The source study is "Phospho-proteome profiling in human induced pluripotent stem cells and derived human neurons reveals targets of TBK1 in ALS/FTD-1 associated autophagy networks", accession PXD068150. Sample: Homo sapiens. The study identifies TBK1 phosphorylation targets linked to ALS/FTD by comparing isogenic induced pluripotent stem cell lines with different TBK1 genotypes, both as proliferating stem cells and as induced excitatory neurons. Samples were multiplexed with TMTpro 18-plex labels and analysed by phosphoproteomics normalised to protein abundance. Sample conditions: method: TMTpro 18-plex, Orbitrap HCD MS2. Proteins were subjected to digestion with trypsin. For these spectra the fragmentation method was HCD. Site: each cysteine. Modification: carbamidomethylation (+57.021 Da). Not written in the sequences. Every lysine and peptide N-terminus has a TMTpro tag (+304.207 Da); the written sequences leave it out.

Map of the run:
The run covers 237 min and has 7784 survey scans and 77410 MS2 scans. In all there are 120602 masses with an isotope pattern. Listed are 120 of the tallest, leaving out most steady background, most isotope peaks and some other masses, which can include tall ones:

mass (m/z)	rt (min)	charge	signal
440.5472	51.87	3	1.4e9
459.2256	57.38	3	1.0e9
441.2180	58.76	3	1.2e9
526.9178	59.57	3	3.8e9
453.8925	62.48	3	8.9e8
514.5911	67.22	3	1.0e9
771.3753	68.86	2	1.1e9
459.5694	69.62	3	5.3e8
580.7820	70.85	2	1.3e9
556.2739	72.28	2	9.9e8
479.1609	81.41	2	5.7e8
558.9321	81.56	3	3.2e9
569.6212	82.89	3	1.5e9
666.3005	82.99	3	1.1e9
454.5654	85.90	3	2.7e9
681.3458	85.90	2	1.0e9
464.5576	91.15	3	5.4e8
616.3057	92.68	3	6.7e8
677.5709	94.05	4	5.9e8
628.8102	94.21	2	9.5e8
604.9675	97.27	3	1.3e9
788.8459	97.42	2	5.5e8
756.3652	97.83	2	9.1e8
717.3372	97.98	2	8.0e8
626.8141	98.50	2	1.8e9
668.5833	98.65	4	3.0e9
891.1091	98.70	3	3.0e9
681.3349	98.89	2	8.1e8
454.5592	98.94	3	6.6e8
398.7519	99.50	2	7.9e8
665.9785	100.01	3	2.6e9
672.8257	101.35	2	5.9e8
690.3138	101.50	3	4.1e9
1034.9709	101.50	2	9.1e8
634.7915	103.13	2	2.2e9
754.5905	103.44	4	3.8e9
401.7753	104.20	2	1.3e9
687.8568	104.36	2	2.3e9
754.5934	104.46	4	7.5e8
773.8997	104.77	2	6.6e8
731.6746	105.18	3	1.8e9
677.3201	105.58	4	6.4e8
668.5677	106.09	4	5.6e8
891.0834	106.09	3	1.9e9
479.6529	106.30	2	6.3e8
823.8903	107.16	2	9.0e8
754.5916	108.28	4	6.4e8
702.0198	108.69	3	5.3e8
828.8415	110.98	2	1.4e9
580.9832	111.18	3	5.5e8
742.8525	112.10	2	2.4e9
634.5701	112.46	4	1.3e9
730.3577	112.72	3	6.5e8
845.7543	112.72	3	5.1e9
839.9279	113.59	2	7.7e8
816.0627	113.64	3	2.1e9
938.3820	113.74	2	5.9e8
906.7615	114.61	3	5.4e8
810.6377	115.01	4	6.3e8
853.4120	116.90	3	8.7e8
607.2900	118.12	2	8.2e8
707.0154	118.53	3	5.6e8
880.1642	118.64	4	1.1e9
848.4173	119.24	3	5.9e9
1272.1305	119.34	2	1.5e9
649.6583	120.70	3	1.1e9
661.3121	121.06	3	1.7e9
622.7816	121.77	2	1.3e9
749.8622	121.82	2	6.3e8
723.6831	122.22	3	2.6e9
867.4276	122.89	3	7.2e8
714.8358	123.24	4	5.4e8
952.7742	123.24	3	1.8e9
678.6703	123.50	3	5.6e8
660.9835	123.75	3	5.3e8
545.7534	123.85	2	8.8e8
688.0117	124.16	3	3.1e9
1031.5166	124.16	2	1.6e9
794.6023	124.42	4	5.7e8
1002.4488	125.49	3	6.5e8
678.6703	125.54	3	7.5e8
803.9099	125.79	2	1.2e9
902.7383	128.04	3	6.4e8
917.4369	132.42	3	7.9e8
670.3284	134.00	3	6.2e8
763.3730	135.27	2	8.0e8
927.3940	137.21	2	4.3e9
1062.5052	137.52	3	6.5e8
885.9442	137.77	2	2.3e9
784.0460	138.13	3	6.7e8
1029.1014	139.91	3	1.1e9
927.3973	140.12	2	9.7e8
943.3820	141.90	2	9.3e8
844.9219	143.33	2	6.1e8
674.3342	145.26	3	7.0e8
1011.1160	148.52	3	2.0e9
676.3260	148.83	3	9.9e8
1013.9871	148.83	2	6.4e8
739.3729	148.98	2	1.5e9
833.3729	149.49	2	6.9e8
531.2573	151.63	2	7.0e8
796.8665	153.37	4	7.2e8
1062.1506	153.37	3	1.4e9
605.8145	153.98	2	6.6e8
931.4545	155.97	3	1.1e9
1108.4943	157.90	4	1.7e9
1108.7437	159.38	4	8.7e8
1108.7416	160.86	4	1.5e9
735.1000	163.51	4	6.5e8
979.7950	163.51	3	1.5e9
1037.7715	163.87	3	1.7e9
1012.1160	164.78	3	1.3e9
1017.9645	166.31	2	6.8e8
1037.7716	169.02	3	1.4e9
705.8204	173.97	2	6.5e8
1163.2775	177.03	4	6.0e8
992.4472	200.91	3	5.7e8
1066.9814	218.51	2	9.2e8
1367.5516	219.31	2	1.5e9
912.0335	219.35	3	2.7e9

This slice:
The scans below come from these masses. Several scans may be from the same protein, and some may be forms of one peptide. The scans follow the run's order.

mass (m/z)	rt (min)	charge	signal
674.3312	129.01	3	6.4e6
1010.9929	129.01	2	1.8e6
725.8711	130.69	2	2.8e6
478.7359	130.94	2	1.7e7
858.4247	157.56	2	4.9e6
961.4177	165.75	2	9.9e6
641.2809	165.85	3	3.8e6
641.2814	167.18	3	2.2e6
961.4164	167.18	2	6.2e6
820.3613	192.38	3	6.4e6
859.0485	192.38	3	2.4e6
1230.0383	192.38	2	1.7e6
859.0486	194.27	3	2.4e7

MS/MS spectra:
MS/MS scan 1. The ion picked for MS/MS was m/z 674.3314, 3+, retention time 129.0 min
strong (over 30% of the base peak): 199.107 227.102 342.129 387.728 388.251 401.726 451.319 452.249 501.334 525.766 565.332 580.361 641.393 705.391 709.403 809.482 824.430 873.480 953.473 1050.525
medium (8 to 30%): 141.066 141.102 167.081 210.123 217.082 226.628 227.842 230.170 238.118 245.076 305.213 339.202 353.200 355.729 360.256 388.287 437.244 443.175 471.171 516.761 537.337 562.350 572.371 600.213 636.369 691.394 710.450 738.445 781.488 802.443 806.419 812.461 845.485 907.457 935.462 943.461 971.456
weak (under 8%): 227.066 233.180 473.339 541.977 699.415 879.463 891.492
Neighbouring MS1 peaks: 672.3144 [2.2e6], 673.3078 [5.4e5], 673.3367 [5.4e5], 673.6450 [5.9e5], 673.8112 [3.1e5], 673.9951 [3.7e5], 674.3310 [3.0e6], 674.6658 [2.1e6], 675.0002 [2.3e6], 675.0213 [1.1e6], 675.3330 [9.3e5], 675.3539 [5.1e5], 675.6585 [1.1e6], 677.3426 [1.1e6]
Match: M[+15.9949]LAS[+79.9663]PAPEDEEK
Certainty: 0.99
Competing matches: none
Assignments: 199.107 -> internal PE-CO, 217.082 -> internal ED-CO, 227.066 -> internal ED-H2O, 227.102 -> internal PE, 245.076 -> internal ED, 305.213 -> whole tag, 342.129 -> internal PED, 451.319 -> y1, 452.249 -> b1, 471.171 -> internal PEDE, 501.334 -> b2-CH4SO, 516.761 -> y6-H2O²⁺, 525.766 -> y6²⁺, 537.337 -> a2, 562.350 -> y2-H2O, 565.332 -> b2, 572.371 -> b3-CH4SO, 580.361 -> y2, 600.213 -> internal PEDEE, 636.369 -> b3, 691.394 -> y3-H2O, 705.391 -> b4-H3PO4, 709.403 -> y3, 802.443 -> b5-H3PO4, 806.419 -> y4-H2O, 824.430 -> y4, 873.480 -> b6-H3PO4, 907.457 -> b6-CH4SO, 935.462 -> y5-H2O, 943.461 -> a6, 953.473 -> y5, 971.456 -> b6, 1050.525 -> y6

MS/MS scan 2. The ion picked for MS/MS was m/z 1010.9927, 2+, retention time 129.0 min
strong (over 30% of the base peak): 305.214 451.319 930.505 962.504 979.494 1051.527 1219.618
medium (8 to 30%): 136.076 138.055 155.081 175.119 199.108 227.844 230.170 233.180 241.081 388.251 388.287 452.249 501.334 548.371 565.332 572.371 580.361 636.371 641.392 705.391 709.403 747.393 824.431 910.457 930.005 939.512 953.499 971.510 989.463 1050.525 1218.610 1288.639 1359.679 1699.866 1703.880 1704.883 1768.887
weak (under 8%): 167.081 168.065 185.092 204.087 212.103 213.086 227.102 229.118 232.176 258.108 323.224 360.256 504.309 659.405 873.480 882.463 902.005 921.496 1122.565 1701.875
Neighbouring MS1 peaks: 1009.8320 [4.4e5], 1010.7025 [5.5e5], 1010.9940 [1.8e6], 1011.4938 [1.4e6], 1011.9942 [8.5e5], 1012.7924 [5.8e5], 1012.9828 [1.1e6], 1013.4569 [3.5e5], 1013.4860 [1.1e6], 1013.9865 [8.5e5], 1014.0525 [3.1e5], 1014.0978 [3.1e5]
The same neutral mass as scan 1, in a different charge state and at about the same time. Shared peaks include scan 1's b1, b2, b3, y1, y2, y3, y4 and y6.
Match: M[+15.9949]LAS[+79.9663]PAPEDEEK
Certainty: 0.99
Competing matches: none
Assignments: 305.214 -> whole tag, 451.319 -> y1, 452.249 -> b1, 501.334 -> b2-CH4SO, 565.332 -> b2, 572.371 -> b3-CH4SO, 580.361 -> y2, 636.371 -> b3, 705.391 -> b4-H3PO4, 709.403 -> y3, 824.431 -> y4, 873.480 -> b6-H3PO4, 1050.525 -> y6, 1218.610 -> y8

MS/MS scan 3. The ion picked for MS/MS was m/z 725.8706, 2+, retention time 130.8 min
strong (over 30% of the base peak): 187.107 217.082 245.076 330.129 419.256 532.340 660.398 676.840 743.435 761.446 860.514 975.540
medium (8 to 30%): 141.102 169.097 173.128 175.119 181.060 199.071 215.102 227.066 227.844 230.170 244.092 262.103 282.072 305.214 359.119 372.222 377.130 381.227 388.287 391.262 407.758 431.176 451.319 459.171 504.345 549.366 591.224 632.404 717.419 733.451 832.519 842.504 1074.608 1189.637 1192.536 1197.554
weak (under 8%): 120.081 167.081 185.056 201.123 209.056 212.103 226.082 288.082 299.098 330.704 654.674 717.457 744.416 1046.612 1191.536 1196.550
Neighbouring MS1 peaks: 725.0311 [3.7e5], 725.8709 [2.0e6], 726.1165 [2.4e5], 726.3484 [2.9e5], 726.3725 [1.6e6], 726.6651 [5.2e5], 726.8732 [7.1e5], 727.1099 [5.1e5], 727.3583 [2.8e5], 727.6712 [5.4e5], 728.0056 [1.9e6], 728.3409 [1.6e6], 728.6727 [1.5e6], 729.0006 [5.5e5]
Match: NLQTVN[+0.9840]VDEN
Certainty: 0.99
Competing matches: none
Assignments: 173.128 -> internal TV-CO, 187.107 -> internal VN[+0.9840]-CO, 201.123 -> internal TV, 215.102 -> internal VN[+0.9840], 244.092 -> y2-H2O, 245.076 -> y2-NH3, 262.103 -> y2, 305.214 -> whole tag, 330.129 -> internal N[+0.9840]VD, 359.119 -> y3-H2O, 377.130 -> y3, 391.262 -> a1, 419.256 -> b1, 459.171 -> y4-NH3, 504.345 -> a2, 532.340 -> b2, 591.224 -> y5, 632.404 -> a3, 660.398 -> b3, 733.451 -> a4, 743.435 -> b4-H2O, 744.416 -> b4-NH3, 761.446 -> b4, 832.519 -> a5, 842.504 -> b5-H2O, 860.514 -> b5, 975.540 -> b6, 1046.612 -> a7, 1074.608 -> b7, 1189.637 -> b8

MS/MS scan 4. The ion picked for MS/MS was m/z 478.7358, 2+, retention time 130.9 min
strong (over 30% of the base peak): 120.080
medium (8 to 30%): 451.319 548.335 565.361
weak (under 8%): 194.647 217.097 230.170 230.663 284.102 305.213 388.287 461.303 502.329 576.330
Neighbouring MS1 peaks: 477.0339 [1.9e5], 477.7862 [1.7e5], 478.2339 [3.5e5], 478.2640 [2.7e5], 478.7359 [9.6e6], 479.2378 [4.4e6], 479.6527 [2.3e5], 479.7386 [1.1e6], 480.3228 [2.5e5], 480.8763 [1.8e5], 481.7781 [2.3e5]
Match: unassigned

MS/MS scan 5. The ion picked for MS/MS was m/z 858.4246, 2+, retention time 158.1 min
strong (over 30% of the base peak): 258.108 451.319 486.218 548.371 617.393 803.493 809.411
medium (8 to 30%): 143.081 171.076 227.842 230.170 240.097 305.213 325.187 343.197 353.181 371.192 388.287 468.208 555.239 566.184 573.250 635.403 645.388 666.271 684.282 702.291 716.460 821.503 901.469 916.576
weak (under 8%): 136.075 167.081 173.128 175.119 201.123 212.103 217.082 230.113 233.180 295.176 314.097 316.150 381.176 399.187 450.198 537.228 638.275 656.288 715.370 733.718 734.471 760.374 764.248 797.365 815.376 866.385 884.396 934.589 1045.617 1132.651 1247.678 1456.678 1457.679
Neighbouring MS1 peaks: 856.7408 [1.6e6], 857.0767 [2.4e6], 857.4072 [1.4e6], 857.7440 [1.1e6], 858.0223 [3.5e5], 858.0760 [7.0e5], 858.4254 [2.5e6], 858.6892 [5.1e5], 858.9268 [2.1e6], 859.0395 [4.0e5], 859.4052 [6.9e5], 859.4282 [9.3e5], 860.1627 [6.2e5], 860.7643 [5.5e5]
Match: no reliable match

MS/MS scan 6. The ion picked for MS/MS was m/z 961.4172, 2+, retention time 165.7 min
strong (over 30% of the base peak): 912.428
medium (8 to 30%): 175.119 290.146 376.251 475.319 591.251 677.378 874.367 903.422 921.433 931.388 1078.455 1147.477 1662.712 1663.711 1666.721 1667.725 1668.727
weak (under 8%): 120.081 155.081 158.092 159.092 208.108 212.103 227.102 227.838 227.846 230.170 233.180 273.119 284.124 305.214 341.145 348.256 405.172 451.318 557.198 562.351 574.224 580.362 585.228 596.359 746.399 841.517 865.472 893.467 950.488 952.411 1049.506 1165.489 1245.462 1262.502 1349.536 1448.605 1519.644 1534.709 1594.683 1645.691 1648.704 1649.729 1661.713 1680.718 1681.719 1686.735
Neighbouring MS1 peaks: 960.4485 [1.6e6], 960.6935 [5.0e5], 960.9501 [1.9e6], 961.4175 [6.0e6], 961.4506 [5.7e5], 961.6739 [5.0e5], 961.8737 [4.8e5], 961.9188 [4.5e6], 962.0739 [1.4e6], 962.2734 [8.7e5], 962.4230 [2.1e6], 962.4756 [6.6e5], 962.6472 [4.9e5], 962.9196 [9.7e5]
Match: AVSDS[+79.9663]FGPGEWDDR
Certainty: 0.99
Competing matches: none
Assignments: 120.081 -> Imm-F, 155.081 -> internal GP, 158.092 -> y1-NH3, 159.092 -> Imm-W, 175.119 -> y1, 212.103 -> internal GPG, 273.119 -> y2-NH3, 284.124 -> internal PGE, 290.146 -> y2, 305.214 -> whole tag, 341.145 -> internal GPGE, 348.256 -> a1, 376.251 -> b1, 405.172 -> y3, 475.319 -> b2, 562.351 -> b3, 574.224 -> y4-NH3, 585.228 -> internal PGEWD, 591.251 -> y4, 677.378 -> b4, 746.399 -> b5-H3PO4, 874.367 -> y7, 893.467 -> b6-H3PO4, 912.428 -> precursor-H3PO4²⁺, 931.388 -> y8, 950.488 -> b7-H3PO4, 952.411 -> precursor-H2O²⁺, 1078.455 -> y9, 1147.477 -> y10-H3PO4, 1245.462 -> y10, 1262.502 -> y11-H3PO4, 1349.536 -> y12-H3PO4, 1448.605 -> y13-H3PO4, 1534.709 -> b12-H3PO4, 1649.729 -> b13-H3PO4

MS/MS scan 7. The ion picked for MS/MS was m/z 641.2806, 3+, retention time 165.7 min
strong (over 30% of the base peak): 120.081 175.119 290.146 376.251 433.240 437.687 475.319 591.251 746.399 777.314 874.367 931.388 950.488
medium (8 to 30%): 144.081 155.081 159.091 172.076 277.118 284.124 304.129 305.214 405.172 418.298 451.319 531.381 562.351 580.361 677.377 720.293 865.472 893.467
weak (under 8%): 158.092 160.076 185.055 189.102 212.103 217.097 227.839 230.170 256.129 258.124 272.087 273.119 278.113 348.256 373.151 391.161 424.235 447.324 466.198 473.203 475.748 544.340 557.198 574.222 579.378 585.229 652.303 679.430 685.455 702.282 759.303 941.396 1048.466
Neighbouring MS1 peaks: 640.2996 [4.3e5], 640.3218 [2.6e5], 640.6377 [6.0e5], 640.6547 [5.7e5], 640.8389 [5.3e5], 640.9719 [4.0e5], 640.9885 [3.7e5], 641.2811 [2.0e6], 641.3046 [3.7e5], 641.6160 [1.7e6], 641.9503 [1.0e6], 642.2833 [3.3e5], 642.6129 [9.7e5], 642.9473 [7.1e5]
Same neutral mass as scan 6, at another charge and at about the same time. The peaks in common include that scan's b3, b4, y1, y2, y3, y4, y7 and y8.
Match: AVSDS[+79.9663]FGPGEWDDR
Certainty: 0.99
Competing matches: none
Assignments: 120.081 -> Imm-F, 155.081 -> internal GP, 158.092 -> y1-NH3, 159.091 -> Imm-W, 175.119 -> y1, 212.103 -> internal GPG, 273.119 -> y2-NH3, 284.124 -> internal PGE, 290.146 -> y2, 305.214 -> whole tag, 348.256 -> a1, 373.151 -> internal GEW, 376.251 -> b1, 405.172 -> y3, 437.687 -> y7²⁺, 447.324 -> a2, 466.198 -> y8²⁺, 475.319 -> b2, 544.340 -> b3-H2O, 562.351 -> b3, 574.222 -> y4-NH3, 585.229 -> internal PGEWD, 591.251 -> y4, 677.377 -> b4, 702.282 -> y5-H2O, 720.293 -> y5, 746.399 -> b5-H3PO4, 759.303 -> y6-H2O, 777.314 -> y6, 874.367 -> y7, 893.467 -> b6-H3PO4, 931.388 -> y8, 950.488 -> b7-H3PO4, 1048.466 -> b7

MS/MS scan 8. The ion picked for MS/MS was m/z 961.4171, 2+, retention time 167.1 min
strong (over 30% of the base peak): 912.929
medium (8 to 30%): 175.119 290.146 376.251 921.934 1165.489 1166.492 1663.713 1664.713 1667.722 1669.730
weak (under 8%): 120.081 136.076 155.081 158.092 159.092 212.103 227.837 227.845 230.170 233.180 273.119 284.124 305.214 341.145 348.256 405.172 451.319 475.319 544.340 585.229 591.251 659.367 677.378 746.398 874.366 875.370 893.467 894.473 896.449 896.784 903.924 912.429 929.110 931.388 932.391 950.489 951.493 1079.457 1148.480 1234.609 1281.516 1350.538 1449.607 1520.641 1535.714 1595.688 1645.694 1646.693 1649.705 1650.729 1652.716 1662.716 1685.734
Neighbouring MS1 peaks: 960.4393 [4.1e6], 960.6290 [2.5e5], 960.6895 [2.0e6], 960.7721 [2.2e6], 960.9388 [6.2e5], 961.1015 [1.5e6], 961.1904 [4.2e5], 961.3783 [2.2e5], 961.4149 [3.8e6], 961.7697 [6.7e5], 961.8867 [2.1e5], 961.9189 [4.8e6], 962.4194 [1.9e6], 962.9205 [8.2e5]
The same precursor as scan 6. A modification may sit on another residue here, which would move the fragments between the two sites. The peaks in common include that scan's b1, b2, y1, y2, y3, y4, y7 and y8.
Match: AVS[+79.9663]DSFGPGEWDDR
Certainty: 0.95
Competing matches: none
Assignments: 120.081 -> Imm-F, 158.092 -> y1-NH3, 159.092 -> Imm-W, 175.119 -> y1, 212.103 -> internal GPG, 273.119 -> y2-NH3, 284.124 -> internal PGE, 290.146 -> y2, 305.214 -> whole tag, 341.145 -> internal GPGE, 348.256 -> a1, 376.251 -> b1, 405.172 -> y3, 475.319 -> b2, 544.340 -> b3-H3PO4, 585.229 -> internal PGEWD, 591.251 -> y4, 659.367 -> b4-H3PO4, 746.398 -> b5-H3PO4, 874.366 -> y7, 875.370 -> y7 13C, 893.467 -> b6-H3PO4, 894.473 -> b6-H3PO4 13C, 912.429 -> precursor-H3PO4²⁺, 931.388 -> y8, 950.489 -> b7-H3PO4, 951.493 -> b7-H3PO4 13C, 1165.489 -> y10

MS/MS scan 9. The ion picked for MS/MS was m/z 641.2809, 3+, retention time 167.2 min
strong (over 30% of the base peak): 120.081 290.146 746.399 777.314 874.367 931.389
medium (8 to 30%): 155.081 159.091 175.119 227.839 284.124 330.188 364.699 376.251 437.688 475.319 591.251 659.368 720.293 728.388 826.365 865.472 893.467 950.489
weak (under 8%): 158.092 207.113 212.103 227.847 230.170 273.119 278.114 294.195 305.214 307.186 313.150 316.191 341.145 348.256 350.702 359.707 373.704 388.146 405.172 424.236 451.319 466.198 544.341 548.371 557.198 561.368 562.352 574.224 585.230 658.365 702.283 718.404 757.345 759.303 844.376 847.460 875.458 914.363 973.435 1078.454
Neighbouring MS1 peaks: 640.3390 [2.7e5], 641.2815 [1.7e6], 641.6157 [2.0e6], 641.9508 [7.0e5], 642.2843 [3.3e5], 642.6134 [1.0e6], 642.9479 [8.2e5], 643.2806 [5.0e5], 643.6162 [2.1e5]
Same precursor as scan 7. A modification may sit on another residue here, which would move the fragments between the two sites. Shared peaks include scan 7's y3, y4, y5, y6, y7, y7²⁺, y8 and y8²⁺.
Match: AVS[+79.9663]DSFGPGEWDDR
Certainty: 0.99
Competing matches: none
Assignments: 120.081 -> Imm-F, 155.081 -> internal GP, 158.092 -> y1-NH3, 159.091 -> Imm-W, 175.119 -> y1, 212.103 -> internal GPG, 273.119 -> y2-NH3, 284.124 -> internal PGE, 290.146 -> y2, 305.214 -> whole tag, 341.145 -> internal GPGE, 348.256 -> a1, 376.251 -> b1, 388.146 -> y3-NH3, 405.172 -> y3, 437.688 -> y7²⁺, 466.198 -> y8²⁺, 475.319 -> b2, 544.341 -> b3-H3PO4, 574.224 -> y4-NH3, 585.230 -> internal PGEWD, 591.251 -> y4, 659.368 -> b4-H3PO4, 702.283 -> y5-H2O, 720.293 -> y5, 746.399 -> b5-H3PO4, 757.345 -> b4, 759.303 -> y6-H2O, 777.314 -> y6, 826.365 -> b5-H2O, 844.376 -> b5, 874.367 -> y7, 893.467 -> b6-H3PO4, 914.363 -> y8-NH3, 931.389 -> y8, 950.489 -> b7-H3PO4, 973.435 -> b6-H2O, 1078.454 -> y9

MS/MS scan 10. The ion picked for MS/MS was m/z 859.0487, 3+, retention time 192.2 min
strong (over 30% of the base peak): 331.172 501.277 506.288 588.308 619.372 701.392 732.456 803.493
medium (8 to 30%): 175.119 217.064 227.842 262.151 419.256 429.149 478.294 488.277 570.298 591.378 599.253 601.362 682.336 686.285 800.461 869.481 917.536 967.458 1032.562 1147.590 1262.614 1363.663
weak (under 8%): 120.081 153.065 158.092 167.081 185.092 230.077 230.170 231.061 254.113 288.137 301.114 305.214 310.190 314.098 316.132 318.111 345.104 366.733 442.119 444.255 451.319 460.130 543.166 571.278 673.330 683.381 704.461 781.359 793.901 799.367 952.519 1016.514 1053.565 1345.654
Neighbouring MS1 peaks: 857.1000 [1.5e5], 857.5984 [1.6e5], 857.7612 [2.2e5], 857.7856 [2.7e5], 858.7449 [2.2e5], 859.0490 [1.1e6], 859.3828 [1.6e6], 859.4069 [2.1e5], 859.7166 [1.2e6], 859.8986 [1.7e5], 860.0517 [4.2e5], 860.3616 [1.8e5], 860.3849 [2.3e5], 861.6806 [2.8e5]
Match: NSLLAGGDDDTM[+15.9949]S[+79.9663]VISGIS[+79.9663]SR
Certainty: 0.90
Competing matches: NSLLAGGDDDTM[+15.9949]S[+79.9663]VISGISS[+79.9663]R (0.05)
The peaks do not settle the modification site.
Assignments (first sequence): 158.092 -> y1-NH3, 175.119 -> y1, 230.077 -> internal GGD, 231.061 -> internal DD, 262.151 -> y2, 301.114 -> internal AGGD, 305.214 -> whole tag, 331.172 -> y3-H3PO4, 345.104 -> internal GGDD, 419.256 -> b1, 429.149 -> y3, 444.255 -> y4-H3PO4, 478.294 -> a2, 488.277 -> b2-H2O, 501.277 -> y5-H3PO4, 506.288 -> b2, 588.308 -> y6-H3PO4, 591.378 -> a3, 599.253 -> y5, 601.362 -> b3-H2O, 619.372 -> b3, 686.285 -> y6, 701.392 -> y7-H3PO4, 704.461 -> a4, 732.456 -> b4, 781.359 -> y7-H2O, 799.367 -> y7, 800.461 -> y8-H3PO4, 803.493 -> b5, 917.536 -> b7, 967.458 -> y9-H3PO4, 1032.562 -> b8, 1147.590 -> b9, 1262.614 -> b10, 1345.654 -> b11-H2O, 1363.663 -> b11

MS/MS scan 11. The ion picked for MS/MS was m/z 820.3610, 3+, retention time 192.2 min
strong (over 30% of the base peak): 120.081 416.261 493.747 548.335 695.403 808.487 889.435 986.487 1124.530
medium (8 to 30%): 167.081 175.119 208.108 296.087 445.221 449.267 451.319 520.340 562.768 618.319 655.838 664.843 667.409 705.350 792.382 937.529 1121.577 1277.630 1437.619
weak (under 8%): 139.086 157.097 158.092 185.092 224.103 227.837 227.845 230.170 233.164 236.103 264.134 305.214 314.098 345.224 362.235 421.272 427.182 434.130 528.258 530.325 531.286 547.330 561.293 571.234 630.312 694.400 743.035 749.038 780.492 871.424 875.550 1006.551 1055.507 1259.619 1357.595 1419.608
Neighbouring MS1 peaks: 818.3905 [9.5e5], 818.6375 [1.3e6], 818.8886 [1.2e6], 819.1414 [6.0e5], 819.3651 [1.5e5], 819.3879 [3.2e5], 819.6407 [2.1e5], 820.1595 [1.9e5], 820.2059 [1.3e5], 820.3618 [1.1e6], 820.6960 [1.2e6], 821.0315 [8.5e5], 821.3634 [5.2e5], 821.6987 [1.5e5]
Match: GSVFLES[+79.9663]DSS[+79.9663]PPSSSDAGLR
Certainty: 0.95
Competing matches: none
Assignments: 120.081 -> Imm-F, 157.097 -> internal PS-CO, 158.092 -> y1-NH3, 167.081 -> internal PS-H2O, 175.119 -> y1, 185.092 -> internal PS, 305.214 -> whole tag, 345.224 -> y3, 362.235 -> b1, 416.261 -> y4, 421.272 -> a2, 445.221 -> y9²⁺, 449.267 -> b2, 493.747 -> y10²⁺, 520.340 -> a3, 528.258 -> y11-H3PO4²⁺, 530.325 -> b3-H2O, 531.286 -> y5, 548.335 -> b3, 571.234 -> internal PPSSSD, 618.319 -> y6, 667.409 -> a4, 695.403 -> b4, 705.350 -> y7, 780.492 -> a5, 792.382 -> y8, 808.487 -> b5, 871.424 -> y9-H2O, 889.435 -> y9, 937.529 -> b6, 986.487 -> y10, 1006.551 -> b7-H3PO4, 1055.507 -> y11-H3PO4, 1121.577 -> b8-H3PO4

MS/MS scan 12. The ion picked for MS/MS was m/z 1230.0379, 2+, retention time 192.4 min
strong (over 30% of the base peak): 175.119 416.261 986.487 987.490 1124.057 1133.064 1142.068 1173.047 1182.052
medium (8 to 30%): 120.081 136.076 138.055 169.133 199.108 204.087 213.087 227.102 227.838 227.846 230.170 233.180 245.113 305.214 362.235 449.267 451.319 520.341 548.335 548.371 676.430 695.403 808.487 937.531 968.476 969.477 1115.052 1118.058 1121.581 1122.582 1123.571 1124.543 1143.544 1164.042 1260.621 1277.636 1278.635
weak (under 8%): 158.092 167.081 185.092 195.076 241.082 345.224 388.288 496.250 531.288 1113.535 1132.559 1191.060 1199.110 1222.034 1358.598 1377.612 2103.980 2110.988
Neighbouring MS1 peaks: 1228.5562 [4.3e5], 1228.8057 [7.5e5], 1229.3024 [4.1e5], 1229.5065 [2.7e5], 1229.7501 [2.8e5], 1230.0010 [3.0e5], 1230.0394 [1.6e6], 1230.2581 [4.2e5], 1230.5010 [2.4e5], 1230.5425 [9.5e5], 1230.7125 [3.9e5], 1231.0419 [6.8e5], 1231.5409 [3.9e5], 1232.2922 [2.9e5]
Same neutral mass as scan 11, in a different charge state and at about the same time. The peaks in common include scan 11's b4, b5, b6, y1, y3, y4, y5 and y10.
Match: GSVFLES[+79.9663]DSS[+79.9663]PPSSSDAGLR
Certainty: 0.70
Competing matches: GSVFLESDS[+79.9663]S[+79.9663]PPSSSDAGLR (0.15); GSVFLES[+79.9663]DS[+79.9663]SPPSSSDAGLR (0.10)
The peaks do not settle the modification site.
Assignments (first sequence): 120.081 -> Imm-F, 158.092 -> y1-NH3, 175.119 -> y1, 305.214 -> whole tag, 345.224 -> y3, 362.235 -> b1, 416.261 -> y4, 449.267 -> b2, 520.341 -> a3, 531.288 -> y5, 548.335 -> b3, 695.403 -> b4, 808.487 -> b5, 937.531 -> b6, 968.476 -> y10-H2O, 986.487 -> y10, 987.490 -> y10 13C, 1121.581 -> b8-H3PO4, 1122.582 -> b8-H3PO4 13C

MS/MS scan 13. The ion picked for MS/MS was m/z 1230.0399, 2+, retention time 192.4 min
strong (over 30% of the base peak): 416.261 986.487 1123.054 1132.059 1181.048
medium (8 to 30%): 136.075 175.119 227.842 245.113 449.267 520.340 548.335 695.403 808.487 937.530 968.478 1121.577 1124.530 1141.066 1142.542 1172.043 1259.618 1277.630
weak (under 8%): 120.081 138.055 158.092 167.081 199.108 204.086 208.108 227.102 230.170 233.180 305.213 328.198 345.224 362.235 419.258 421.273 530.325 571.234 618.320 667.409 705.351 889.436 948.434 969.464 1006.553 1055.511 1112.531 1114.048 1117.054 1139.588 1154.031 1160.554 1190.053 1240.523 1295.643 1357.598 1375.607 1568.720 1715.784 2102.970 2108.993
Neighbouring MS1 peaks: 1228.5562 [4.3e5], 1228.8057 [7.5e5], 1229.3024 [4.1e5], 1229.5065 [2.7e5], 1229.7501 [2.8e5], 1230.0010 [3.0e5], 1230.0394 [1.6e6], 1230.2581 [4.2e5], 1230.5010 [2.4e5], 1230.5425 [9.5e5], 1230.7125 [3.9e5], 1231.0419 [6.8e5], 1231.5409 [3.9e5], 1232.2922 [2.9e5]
Same neutral mass as scan 11, at another charge and at about the same time. Shared peaks include scan 11's b6, y1, y3, y4, y6, y7, y9 and y10.
Match: GSVFLES[+79.9663]DSS[+79.9663]PPSSSDAGLR
Certainty: 0.95
Competing matches: none
Assignments: 120.081 -> Imm-F, 158.092 -> y1-NH3, 175.119 -> y1, 305.213 -> whole tag, 328.198 -> y3-NH3, 345.224 -> y3, 362.235 -> b1, 416.261 -> y4, 421.273 -> a2, 449.267 -> b2, 520.340 -> a3, 530.325 -> b3-H2O, 548.335 -> b3, 571.234 -> internal PPSSSD, 618.320 -> y6, 667.409 -> a4, 695.403 -> b4, 705.351 -> y7, 808.487 -> b5, 889.436 -> y9, 937.530 -> b6, 968.478 -> y10-H2O, 969.464 -> y10-NH3, 986.487 -> y10, 1006.553 -> b7-H3PO4, 1055.511 -> y11-H3PO4, 1121.577 -> b8-H3PO4, 1142.542 -> y12-H3PO4, 1181.048 -> precursor-H3PO4²⁺, 1240.523 -> y12, 1375.607 -> b10-H3PO4

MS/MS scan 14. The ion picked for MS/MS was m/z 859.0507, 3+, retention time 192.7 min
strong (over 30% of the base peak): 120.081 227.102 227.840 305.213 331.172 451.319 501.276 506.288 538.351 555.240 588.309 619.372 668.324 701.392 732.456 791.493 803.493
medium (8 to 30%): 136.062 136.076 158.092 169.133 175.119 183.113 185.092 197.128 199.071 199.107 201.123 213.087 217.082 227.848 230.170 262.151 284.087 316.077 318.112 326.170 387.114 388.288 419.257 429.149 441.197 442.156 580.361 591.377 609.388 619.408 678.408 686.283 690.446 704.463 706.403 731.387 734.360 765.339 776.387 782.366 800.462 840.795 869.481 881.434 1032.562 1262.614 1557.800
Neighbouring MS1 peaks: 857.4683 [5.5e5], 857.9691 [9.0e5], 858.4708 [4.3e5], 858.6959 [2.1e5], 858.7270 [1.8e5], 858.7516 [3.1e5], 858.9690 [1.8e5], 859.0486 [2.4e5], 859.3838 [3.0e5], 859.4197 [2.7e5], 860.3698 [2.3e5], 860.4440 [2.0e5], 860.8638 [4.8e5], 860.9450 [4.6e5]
Same precursor as scan 10. Shared peaks include that scan's b4, b5, b8, b10, y1, y2, y3 and y6.
Match: NSLLAGGDDDTM[+15.9949]S[+79.9663]VISGIS[+79.9663]SR
Certainty: 0.85
Competing matches: NSLLAGGDDDT[+79.9663]M[+15.9949]SVISGIS[+79.9663]SR (0.10)
The peaks do not settle the modification site.
Assignments (first sequence): 158.092 -> y1-NH3, 175.119 -> y1, 262.151 -> y2, 305.213 -> whole tag, 331.172 -> y3-H3PO4, 419.257 -> b1, 429.149 -> y3, 501.276 -> y5-H3PO4, 506.288 -> b2, 588.309 -> y6-H3PO4, 591.377 -> a3, 619.372 -> b3, 686.283 -> y6, 701.392 -> y7-H3PO4, 704.463 -> a4, 732.456 -> b4, 800.462 -> y8-H3PO4, 803.493 -> b5, 1032.562 -> b8, 1262.614 -> b10

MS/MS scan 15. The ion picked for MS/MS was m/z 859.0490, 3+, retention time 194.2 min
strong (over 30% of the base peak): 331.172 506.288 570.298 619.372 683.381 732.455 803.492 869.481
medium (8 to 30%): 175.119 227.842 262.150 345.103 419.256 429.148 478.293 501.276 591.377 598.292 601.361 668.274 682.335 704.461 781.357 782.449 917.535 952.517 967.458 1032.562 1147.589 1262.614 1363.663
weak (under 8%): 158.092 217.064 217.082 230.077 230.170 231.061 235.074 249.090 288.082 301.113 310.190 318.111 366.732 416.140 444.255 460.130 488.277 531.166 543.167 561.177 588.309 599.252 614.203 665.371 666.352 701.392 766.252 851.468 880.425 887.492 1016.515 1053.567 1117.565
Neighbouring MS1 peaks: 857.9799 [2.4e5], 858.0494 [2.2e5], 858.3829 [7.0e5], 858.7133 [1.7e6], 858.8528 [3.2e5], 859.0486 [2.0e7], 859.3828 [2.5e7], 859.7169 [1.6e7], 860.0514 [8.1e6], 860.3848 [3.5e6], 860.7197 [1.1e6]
The same precursor as scan 10, but 2 min later. A modification may sit on another residue here, which would move the fragments between the two sites. Shared peaks include scan 10's b8, b9, b10, b11, y1, y2, y3 and y5.
Match: NSLLAGGDDDTM[+15.9949]SVIS[+79.9663]GIS[+79.9663]SR
Certainty: 0.95
Competing matches: NSLLAGGDDDTM[+15.9949]SVIS[+79.9663]GISS[+79.9663]R (0.05)
The peaks do not settle the modification site.
Assignments (first sequence): 158.092 -> y1-NH3, 175.119 -> y1, 217.064 -> internal M[+15.9949]S-H2O, 217.082 -> internal DT, 230.077 -> internal GGD, 231.061 -> internal DD, 235.074 -> internal M[+15.9949]S, 249.090 -> internal TM[+15.9949], 262.150 -> y2, 288.082 -> internal GDD, 301.113 -> internal AGGD, 331.172 -> y3-H3PO4, 345.103 -> internal GGDD, 419.256 -> b1, 429.148 -> y3, 444.255 -> y4-H3PO4, 478.293 -> a2, 488.277 -> b2-H2O, 501.276 -> y5-H3PO4, 506.288 -> b2, 591.377 -> a3, 599.252 -> y5, 601.361 -> b3-H2O, 619.372 -> b3, 668.274 -> y6-H3PO4, 704.461 -> a4, 732.455 -> b4, 766.252 -> y6, 781.357 -> y7-H3PO4, 803.492 -> b5, 880.425 -> y8-H3PO4, 917.535 -> b7, 967.458 -> y9-H3PO4, 1032.562 -> b8, 1147.589 -> b9, 1262.614 -> b10, 1363.663 -> b11

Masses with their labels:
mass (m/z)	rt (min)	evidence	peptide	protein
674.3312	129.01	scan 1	M[+15.9949]LAS[+79.9663]PAPEDEEK	TBC1D16
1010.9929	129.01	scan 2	M[+15.9949]LAS[+79.9663]PAPEDEEK	TBC1D16
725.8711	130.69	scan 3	NLQTVN[+0.9840]VDEN	RPL31
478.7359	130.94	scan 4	unknown	-
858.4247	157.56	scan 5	unknown	-
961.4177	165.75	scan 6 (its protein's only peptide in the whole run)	AVSDS[+79.9663]FGPGEWDDR	TMBIM1 (rests on one peptide)
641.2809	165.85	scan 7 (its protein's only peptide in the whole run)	AVSDS[+79.9663]FGPGEWDDR	TMBIM1 (rests on one peptide)
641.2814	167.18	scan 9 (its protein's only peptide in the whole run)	AVS[+79.9663]DSFGPGEWDDR	TMBIM1 (rests on one peptide)
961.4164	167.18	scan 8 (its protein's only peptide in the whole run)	AVS[+79.9663]DSFGPGEWDDR	TMBIM1 (rests on one peptide)
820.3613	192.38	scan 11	GSVFLES[+79.9663]DSS[+79.9663]PPSSSDAGLR	TBC1D16
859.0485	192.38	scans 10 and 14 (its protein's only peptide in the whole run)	NSLLAGGDDDTM[+15.9949]S[+79.9663]VISGIS[+79.9663]SR (site uncertain)	STAG2 (rests on one peptide)
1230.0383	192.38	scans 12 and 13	GSVFLES[+79.9663]DSS[+79.9663]PPSSSDAGLR	TBC1D16
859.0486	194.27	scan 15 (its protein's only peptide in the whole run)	NSLLAGGDDDTM[+15.9949]SVIS[+79.9663]GIS[+79.9663]SR (site uncertain)	STAG2 (rests on one peptide)

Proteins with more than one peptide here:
- Scans 1, 2, 11, 12 and 13: 2 peptides of TBC1 domain family member 16 (TBC1D16, Q8TBP0). These scans cover residues 152-163 and 251-270 of its 767 residues.